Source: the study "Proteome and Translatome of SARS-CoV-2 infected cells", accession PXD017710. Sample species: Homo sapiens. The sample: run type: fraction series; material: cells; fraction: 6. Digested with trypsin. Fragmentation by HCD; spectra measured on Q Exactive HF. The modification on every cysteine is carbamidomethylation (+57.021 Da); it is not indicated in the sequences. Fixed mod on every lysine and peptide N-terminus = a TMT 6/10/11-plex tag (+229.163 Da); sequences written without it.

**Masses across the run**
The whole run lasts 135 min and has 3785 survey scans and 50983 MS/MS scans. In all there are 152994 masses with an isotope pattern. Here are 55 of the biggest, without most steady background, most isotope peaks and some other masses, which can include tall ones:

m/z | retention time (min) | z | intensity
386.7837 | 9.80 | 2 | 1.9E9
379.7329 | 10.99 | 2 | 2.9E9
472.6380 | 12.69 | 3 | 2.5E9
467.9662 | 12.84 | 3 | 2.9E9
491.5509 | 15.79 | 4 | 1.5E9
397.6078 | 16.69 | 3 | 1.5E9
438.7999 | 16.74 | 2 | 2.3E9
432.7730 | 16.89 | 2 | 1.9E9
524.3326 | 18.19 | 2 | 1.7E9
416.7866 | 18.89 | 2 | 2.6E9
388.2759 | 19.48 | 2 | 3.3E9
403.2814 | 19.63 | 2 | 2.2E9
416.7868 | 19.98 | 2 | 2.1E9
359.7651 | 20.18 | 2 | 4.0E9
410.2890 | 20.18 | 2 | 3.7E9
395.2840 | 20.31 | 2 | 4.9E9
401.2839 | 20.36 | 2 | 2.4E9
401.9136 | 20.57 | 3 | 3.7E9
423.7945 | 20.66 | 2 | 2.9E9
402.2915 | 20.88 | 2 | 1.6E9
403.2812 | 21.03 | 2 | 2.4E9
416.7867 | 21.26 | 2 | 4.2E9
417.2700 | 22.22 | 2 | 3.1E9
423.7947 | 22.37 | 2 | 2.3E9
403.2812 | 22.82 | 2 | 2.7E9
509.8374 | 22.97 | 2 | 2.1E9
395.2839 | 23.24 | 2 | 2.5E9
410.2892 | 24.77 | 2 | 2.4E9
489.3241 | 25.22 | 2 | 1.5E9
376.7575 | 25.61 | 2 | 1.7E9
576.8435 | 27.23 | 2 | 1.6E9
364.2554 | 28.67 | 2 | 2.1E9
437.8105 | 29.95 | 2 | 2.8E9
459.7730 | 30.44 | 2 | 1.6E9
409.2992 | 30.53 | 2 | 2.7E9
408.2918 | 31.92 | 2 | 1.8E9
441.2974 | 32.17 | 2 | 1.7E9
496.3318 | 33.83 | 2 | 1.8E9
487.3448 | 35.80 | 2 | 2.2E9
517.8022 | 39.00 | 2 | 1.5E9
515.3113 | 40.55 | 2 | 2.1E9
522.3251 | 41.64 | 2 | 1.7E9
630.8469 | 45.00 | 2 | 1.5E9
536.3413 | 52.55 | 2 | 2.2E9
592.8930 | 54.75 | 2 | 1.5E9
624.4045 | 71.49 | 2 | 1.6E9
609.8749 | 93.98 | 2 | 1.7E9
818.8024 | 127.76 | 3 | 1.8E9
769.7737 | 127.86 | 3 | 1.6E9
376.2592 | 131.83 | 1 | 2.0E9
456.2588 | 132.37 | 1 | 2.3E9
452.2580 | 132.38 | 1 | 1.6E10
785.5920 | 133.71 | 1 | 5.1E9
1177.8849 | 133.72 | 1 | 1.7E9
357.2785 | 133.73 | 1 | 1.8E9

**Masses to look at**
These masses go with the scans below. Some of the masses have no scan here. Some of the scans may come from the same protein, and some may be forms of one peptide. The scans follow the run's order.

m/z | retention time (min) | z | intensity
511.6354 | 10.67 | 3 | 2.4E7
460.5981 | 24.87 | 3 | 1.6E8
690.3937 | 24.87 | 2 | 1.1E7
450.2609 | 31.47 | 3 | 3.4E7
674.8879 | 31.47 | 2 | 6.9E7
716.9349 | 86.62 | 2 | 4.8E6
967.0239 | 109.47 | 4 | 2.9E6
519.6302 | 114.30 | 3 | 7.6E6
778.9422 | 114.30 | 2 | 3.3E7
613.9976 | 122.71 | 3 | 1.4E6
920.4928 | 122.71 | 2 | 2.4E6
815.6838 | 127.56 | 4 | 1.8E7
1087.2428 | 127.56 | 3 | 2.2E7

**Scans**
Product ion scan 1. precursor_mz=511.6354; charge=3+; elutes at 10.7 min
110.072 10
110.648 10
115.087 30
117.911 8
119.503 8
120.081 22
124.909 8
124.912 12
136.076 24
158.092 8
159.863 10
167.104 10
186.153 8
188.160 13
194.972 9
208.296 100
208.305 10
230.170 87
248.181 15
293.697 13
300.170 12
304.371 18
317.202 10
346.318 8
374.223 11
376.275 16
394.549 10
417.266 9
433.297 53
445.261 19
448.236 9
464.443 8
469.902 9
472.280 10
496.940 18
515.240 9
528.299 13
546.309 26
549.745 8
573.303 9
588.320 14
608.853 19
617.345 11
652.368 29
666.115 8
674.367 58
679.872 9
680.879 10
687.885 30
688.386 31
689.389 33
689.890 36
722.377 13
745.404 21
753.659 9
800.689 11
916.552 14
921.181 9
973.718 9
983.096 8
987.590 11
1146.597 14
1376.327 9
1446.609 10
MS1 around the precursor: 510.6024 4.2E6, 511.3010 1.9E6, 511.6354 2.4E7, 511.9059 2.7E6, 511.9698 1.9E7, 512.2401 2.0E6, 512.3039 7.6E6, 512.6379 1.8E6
Proposed sequence: SGATAGAAGGR(+14.02)GK
How sure: 0.85
Also possible: none close
Fragment annotation: 230.170 [tag ion], 293.697 [y3-NH3^2], 317.202 [b1], 374.223 [b2], 376.275 [y1], 417.266 [a3], 433.297 [y2], 445.261 [b3], 528.299 [b4-H2O], 546.309 [b4], 608.853 [y12^2], 617.345 [b5], 674.367 [b6], 745.404 [b7], 916.552 [y8], 987.590 [y9]

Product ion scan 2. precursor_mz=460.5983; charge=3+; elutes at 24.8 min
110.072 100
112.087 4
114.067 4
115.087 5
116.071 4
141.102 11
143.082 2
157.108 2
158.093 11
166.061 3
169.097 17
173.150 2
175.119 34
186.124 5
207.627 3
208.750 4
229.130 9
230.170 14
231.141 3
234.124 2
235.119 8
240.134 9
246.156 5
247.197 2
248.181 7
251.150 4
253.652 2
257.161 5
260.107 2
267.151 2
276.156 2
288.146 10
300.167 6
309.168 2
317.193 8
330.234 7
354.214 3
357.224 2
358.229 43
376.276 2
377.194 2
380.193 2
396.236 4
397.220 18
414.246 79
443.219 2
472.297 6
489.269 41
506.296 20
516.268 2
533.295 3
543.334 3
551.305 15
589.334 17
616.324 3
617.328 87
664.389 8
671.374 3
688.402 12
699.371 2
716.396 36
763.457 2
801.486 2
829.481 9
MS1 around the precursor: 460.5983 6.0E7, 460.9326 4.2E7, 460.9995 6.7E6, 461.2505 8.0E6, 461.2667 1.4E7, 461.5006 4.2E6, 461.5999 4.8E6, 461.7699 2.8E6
Proposed sequence: QMQVLHPAAR
How sure: 0.99
Also possible: none close
Fragment annotation: 110.072 [H immonium], 112.087 [R-NH3 immonium], 115.087 [internal AA-CO], 141.102 [internal PA-CO], 143.082 [internal AA], 157.108 [y1-H2O], 158.093 [y1-NH3], 169.097 [internal PA], 175.119 [y1], 207.627 [y4^2], 229.130 [y2-NH3], 230.170 [tag ion], 235.119 [internal HP], 240.134 [internal PAA], 246.156 [y2], 251.150 [internal LH], 260.107 [internal MQ], 276.156 [y5^2], 300.167 [y3-NH3], 317.193 [y3], 330.234 [a1], 358.229 [b1], 377.194 [internal HPAA], 396.236 [y4-H2O], 397.220 [y4-NH3], 414.246 [y4], 489.269 [b2], 551.305 [y5], 589.334 [a3], 617.328 [b3], 664.389 [y6], 688.402 [a4], 699.371 [b4-NH3], 716.396 [b4], 763.457 [y7], 801.486 [a5], 829.481 [b5]

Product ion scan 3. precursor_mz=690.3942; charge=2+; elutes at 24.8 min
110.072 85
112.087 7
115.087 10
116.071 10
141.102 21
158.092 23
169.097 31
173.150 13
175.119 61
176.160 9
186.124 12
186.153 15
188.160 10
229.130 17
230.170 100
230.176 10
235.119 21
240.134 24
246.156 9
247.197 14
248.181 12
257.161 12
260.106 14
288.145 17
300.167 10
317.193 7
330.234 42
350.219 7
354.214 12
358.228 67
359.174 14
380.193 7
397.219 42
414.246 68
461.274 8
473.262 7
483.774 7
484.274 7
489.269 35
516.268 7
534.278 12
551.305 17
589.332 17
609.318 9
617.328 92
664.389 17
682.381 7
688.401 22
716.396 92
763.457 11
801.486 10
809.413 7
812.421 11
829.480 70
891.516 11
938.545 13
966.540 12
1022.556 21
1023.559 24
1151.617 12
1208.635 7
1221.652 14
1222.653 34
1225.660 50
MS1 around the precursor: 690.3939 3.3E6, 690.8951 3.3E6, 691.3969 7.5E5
The same neutral mass as scan 2, in a different charge state and at about the same time. The peaks in common include that scan's b5, y1, y2, y3, y4, y5, y6 and y7.
Proposed sequence: QMQVLHPAAR
How sure: 0.99
Also possible: none close
Fragment annotation: 110.072 [H immonium], 112.087 [R-NH3 immonium], 141.102 [internal PA-CO], 158.092 [y1-NH3], 169.097 [internal PA], 175.119 [y1], 229.130 [y2-NH3], 230.170 [tag ion], 235.119 [internal HP], 240.134 [internal PAA], 246.156 [y2], 260.106 [internal MQ], 300.167 [y3-NH3], 317.193 [y3], 330.234 [a1], 350.219 [internal VLH], 358.228 [b1], 359.174 [internal MQV], 397.219 [y4-NH3], 414.246 [y4], 461.274 [a2], 483.774 [b6^2], 484.274 [b6^2 M+1], 489.269 [b2], 534.278 [y5-NH3], 551.305 [y5], 589.332 [a3], 617.328 [b3], 664.389 [y6], 688.401 [a4], 716.396 [b4], 763.457 [y7], 801.486 [a5], 829.480 [b5], 891.516 [y8], 938.545 [a6], 966.540 [b6], 1022.556 [y9], 1023.559 [y9 M+1]

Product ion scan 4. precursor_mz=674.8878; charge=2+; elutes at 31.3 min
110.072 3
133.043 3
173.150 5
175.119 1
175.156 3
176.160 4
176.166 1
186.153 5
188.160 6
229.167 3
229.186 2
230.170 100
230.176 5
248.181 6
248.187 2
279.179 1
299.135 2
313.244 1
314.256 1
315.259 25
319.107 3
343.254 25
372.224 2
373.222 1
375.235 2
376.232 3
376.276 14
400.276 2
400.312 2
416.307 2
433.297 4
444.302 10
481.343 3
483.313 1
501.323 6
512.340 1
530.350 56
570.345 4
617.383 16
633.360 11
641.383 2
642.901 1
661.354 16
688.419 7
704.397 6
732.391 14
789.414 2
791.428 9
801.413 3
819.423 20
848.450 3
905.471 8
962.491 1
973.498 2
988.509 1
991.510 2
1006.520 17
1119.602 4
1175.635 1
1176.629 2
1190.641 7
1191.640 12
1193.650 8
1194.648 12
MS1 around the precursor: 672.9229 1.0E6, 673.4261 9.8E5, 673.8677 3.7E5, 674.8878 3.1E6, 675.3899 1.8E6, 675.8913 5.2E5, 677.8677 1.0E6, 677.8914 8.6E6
Proposed sequence: ITGCASPGK
How sure: 0.99
Also possible: none close
Fragment annotation: 133.043 [C(cam) immonium], 230.170 [tag ion], 315.259 [a1], 319.107 [internal TGC], 343.254 [b1], 376.276 [y1], 416.307 [a2], 433.297 [y2], 444.302 [b2], 483.313 [b3-H2O], 501.323 [b3], 512.340 [y3-H2O], 530.350 [y3], 617.383 [y4], 633.360 [a4], 661.354 [b4], 688.419 [y5], 704.397 [a5], 732.391 [b5], 791.428 [a6], 801.413 [b6-H2O], 819.423 [b6], 848.450 [y6], 905.471 [y7], 973.498 [b8], 988.509 [y8-H2O], 1006.520 [y8]

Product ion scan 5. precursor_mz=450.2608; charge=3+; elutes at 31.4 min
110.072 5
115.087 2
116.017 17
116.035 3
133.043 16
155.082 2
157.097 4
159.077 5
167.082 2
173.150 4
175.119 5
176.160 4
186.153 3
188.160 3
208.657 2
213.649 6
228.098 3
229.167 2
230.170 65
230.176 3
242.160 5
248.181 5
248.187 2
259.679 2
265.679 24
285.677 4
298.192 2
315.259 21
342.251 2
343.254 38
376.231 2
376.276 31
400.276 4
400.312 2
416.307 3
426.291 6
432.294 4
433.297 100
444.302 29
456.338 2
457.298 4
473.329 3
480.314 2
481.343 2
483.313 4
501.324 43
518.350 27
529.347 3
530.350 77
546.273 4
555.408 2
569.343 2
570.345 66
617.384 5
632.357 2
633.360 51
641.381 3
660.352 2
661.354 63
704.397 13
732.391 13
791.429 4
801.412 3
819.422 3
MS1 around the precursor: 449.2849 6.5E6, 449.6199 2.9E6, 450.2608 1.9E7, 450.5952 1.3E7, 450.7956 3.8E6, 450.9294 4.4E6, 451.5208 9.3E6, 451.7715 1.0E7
The same neutral mass as scan 4, at another charge and at about the same time. Recurring here: that scan's b3, b4, b5, b6, y1, y2, y3 and y4.
Proposed sequence: ITGCASPGK
How sure: 0.99
Also possible: none close
Fragment annotation: 133.043 [C(cam) immonium], 155.082 [internal PG], 159.077 [internal TG], 230.170 [tag ion], 265.679 [y3^2], 315.259 [a1], 343.254 [b1], 376.276 [y1], 416.307 [a2], 426.291 [b2-H2O], 433.297 [y2], 444.302 [b2], 473.329 [a3], 483.313 [b3-H2O], 501.324 [b3], 530.350 [y3], 617.384 [y4], 633.360 [a4], 661.354 [b4], 704.397 [a5], 732.391 [b5], 791.429 [a6], 801.412 [b6-H2O], 819.422 [b6]

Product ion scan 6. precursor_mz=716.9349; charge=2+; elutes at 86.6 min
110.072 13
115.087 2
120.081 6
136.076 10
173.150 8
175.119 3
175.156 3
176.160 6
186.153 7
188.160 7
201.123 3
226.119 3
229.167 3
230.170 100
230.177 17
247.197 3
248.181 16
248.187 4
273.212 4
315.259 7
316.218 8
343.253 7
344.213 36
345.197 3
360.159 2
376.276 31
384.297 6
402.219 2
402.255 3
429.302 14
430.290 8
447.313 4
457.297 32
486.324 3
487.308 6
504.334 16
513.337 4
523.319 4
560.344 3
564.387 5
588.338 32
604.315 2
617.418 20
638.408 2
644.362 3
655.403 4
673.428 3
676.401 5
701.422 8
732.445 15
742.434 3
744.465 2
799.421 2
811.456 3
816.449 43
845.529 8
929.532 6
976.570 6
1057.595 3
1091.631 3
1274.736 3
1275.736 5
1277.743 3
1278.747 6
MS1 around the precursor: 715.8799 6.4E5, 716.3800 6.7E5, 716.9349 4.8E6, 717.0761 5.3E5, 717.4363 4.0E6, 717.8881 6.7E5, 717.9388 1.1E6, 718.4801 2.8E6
Proposed sequence: NLMIDIQK
How sure: 0.99
Also possible: none close
Fragment annotation: 230.170 [tag ion], 316.218 [a1], 344.213 [b1], 360.159 [internal MID], 376.276 [y1], 429.302 [a2], 457.297 [b2], 486.324 [y2-H2O], 487.308 [y2-NH3], 504.334 [y2], 560.344 [a3], 588.338 [b3], 617.418 [y3], 673.428 [a4], 701.422 [b4], 732.445 [y4], 799.421 [b5-NH3], 816.449 [b5], 845.529 [y5], 929.532 [b6], 976.570 [y6], 1057.595 [b7]

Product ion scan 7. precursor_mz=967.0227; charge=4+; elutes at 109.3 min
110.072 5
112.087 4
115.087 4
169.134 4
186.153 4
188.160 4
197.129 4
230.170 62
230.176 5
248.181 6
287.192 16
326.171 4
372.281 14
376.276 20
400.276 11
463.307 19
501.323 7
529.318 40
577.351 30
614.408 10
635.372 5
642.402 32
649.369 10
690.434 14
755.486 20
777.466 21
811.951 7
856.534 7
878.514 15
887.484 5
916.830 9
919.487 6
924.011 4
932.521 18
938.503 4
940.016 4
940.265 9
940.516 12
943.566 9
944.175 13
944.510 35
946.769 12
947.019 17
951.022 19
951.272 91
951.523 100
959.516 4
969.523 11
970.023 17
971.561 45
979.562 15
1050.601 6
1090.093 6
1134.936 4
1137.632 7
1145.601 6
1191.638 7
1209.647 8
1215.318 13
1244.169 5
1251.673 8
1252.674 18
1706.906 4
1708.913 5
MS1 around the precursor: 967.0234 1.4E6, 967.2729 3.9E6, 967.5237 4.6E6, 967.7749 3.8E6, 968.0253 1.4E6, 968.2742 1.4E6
Proposed sequence: GIEILTDM(+15.99)SRPVELSDRETLLNSATTSLNSK
How sure: 0.99
Also possible: none close
Fragment annotation: 112.087 [R-NH3 immonium], 169.134 [internal PV-CO], 197.129 [internal PV], 230.170 [tag ion], 287.192 [b1], 326.171 [internal PVE], 372.281 [a2], 376.276 [y1], 400.276 [b2], 463.307 [y2], 501.323 [a3], 529.318 [b3], 577.351 [y3], 614.408 [a4], 642.402 [b4], 690.434 [y4], 755.486 [b5], 777.466 [y5], 856.534 [b6], 878.514 [y6], 887.484 [y22^3], 924.011 [y15-NH3^2], 932.521 [y15^2], 943.566 [a7], 951.022 [p-CH4SO^4], 971.561 [b7], 979.562 [y7], 1050.601 [y8], 1090.093 [y18^2], 1137.632 [y9], 1145.601 [y19-H2O^2], 1244.169 [y21-NH3^2], 1251.673 [y10], 1252.674 [y21^2]

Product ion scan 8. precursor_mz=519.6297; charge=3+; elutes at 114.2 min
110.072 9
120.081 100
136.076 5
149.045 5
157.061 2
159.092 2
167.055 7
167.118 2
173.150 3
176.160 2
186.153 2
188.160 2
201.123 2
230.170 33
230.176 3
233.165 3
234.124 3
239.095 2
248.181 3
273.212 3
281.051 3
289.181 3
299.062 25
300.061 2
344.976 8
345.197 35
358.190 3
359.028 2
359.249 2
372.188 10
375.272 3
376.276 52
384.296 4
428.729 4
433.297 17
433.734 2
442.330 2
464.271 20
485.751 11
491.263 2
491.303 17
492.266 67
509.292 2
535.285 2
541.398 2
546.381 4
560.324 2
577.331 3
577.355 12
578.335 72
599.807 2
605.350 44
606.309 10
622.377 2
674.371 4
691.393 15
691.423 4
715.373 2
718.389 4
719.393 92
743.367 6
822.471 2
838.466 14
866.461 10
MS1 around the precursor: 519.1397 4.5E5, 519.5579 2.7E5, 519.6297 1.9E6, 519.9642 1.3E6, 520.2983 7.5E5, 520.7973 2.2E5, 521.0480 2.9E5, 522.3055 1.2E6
Proposed sequence: DFINFISDK
How sure: 0.99
Also possible: none close
Fragment annotation: 120.081 [F immonium], 201.123 [internal IS], 230.170 [tag ion], 345.197 [b1], 359.249 [y1-NH3], 376.276 [y1], 464.271 [a2], 491.303 [y2], 492.266 [b2], 560.324 [y3-H2O], 577.355 [a3], 578.335 [y3], 605.350 [b3], 691.393 [a4], 691.423 [y4], 719.393 [b4], 838.466 [a5], 866.461 [b5]

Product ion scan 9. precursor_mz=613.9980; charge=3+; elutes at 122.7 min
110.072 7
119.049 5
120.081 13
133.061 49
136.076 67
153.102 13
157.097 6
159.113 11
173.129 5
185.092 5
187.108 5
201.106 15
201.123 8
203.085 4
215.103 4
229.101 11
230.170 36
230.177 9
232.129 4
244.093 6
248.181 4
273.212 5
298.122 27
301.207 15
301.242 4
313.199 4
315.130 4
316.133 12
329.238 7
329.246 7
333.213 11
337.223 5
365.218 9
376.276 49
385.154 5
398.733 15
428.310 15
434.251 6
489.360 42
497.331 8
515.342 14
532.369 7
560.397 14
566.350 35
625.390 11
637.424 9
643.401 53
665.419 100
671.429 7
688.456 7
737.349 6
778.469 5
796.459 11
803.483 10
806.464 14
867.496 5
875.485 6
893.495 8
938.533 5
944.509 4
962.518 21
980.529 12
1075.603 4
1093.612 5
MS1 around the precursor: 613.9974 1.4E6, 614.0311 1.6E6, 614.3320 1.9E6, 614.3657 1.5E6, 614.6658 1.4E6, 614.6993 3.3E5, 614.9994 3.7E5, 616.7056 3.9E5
Proposed sequence: VVSQYSSLLSPMSVN
How sure: 0.99
Also possible: none close
Fragment annotation: 133.061 [y1], 136.076 [Y immonium], 215.103 [y2-NH3], 230.170 [tag ion], 232.129 [y2], 298.122 [internal SPM-H2O], 301.242 [a1], 316.133 [internal SPM], 329.238 [b1], 428.310 [b2], 497.331 [b3-H2O], 515.342 [b3], 625.390 [b4-H2O], 643.401 [b4], 778.469 [a5], 806.464 [b5], 875.485 [b6-H2O], 893.495 [b6], 962.518 [b7-H2O], 980.529 [b7], 1075.603 [b8-H2O], 1093.612 [b8]

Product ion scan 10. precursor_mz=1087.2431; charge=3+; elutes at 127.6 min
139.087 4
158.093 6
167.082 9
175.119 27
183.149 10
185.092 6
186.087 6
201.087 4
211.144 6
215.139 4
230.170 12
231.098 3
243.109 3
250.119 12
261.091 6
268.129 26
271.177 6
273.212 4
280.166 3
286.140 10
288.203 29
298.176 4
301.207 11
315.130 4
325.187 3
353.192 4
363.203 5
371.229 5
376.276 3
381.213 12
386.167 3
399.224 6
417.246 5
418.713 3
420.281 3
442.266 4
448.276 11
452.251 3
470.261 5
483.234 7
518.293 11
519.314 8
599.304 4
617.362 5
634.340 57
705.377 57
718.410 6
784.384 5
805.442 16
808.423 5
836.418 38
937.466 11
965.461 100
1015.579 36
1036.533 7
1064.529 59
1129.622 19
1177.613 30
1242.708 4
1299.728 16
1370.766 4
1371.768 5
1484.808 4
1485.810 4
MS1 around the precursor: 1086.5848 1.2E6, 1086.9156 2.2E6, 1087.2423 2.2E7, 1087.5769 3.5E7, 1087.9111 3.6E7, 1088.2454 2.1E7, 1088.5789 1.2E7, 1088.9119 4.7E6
Proposed sequence: AFADAMEVIPSTLAENAGLNPISTVTELR
How sure: 0.99
Also possible: none close
Fragment annotation: 158.093 [y1-NH3], 167.082 [internal PS-H2O], 175.119 [y1], 183.149 [internal IP-CO], 185.092 [internal PS], 186.087 [internal NA], 201.087 [internal AE], 211.144 [internal IP], 215.139 [internal TL], 230.170 [tag ion], 231.098 [internal TE], 243.109 [internal NAG], 261.091 [internal ME], 268.129 [internal PST-H2O], 271.177 [y2-NH3], 273.212 [a1], 280.166 [internal IPS-H2O], 286.140 [internal PST], 288.203 [y2], 298.176 [internal IPS], 301.207 [b1], 315.130 [internal AEN], 325.187 [internal LNP], 386.167 [internal AENA], 399.224 [internal IPST], 417.246 [y3], 420.281 [a2], 448.276 [b2], 470.261 [internal PSTLA], 518.293 [y4], 519.314 [b3], 599.304 [internal PSTLAE], 617.362 [y5], 634.340 [b4], 705.377 [b5], 718.410 [y6], 805.442 [y7], 808.423 [a6], 836.418 [b6], 937.466 [a7], 965.461 [b7], 1015.579 [y9], 1036.533 [a8], 1064.529 [b8], 1129.622 [y10], 1177.613 [b9], 1242.708 [y11], 1299.728 [y12], 1370.766 [y13], 1371.768 [y13 M+1], 1484.808 [y14], 1485.810 [y14 M+1]

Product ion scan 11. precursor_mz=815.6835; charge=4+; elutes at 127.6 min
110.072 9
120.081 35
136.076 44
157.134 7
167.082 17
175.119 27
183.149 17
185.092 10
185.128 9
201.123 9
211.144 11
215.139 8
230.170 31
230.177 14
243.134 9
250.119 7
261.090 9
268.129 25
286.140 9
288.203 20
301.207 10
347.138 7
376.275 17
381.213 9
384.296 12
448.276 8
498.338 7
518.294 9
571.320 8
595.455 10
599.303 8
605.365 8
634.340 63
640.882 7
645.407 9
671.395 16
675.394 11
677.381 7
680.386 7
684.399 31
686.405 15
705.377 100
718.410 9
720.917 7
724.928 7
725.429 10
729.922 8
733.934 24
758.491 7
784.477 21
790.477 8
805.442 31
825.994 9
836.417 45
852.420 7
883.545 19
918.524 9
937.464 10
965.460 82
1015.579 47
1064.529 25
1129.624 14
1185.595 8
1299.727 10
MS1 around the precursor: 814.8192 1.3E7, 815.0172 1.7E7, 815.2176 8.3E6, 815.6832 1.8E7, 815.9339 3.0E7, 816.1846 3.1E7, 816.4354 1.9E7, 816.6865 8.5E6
The same neutral mass as scan 10, at another charge and at about the same time. The peaks in common include that scan's y1, y2, y4, y6, y7, y9, y10 and y12.
Proposed sequence: AFADAMEVIPSTLAENAGLNPISTVTELR
How sure: 0.99
Also possible: none close
Fragment annotation: 120.081 [F immonium], 157.134 [internal LA-CO], 167.082 [internal PS-H2O], 175.119 [y1], 183.149 [internal IP-CO], 185.092 [internal PS], 185.128 [internal LA], 201.123 [internal IS], 211.144 [internal IP], 215.139 [internal TL], 230.170 [tag ion], 243.134 [internal EL], 261.090 [internal ME], 268.129 [internal PST-H2O], 286.140 [internal PST], 288.203 [y2], 301.207 [b1], 448.276 [b2], 518.294 [y4], 599.303 [internal PSTLAE], 634.340 [b4], 677.381 [a5], 705.377 [b5], 718.410 [y6], 805.442 [y7], 836.417 [b6], 918.524 [y8], 937.464 [a7], 965.460 [b7], 1015.579 [y9], 1064.529 [b8], 1129.624 [y10], 1299.727 [y12]

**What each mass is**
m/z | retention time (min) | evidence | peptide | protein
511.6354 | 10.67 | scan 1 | SGATAGAAGGR(+14.02)GK | CCT4
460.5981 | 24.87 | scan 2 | QMQVLHPAAR | CCT4
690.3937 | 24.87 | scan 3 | QMQVLHPAAR | CCT4
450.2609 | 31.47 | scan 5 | ITGCASPGK | CCT4
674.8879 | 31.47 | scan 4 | ITGCASPGK | CCT4
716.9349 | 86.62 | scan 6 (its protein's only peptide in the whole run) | NLMIDIQK | CADM1 (rests on one peptide)
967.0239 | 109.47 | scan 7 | GIEILTDM(+15.99)SRPVELSDRETLLNSATTSLNSK | CCT4
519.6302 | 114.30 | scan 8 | DFINFISDK | TMX1
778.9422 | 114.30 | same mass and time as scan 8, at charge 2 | DFINFISDK | TMX1
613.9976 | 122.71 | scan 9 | VVSQYSSLLSPMSVN | CCT4
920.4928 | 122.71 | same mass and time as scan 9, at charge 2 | VVSQYSSLLSPMSVN | CCT4
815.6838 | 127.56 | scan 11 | AFADAMEVIPSTLAENAGLNPISTVTELR | CCT4
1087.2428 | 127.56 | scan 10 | AFADAMEVIPSTLAENAGLNPISTVTELR | CCT4

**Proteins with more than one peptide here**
- Scans 1, 2, 3, 4, 5, 7, 9, 10 and 11: 6 peptides of T-complex protein 1 subunit delta (CCT4, P50991). These scans cover residues 9-21, 80-89, 144-189, 376-384 and 453-481 of its 539 residues.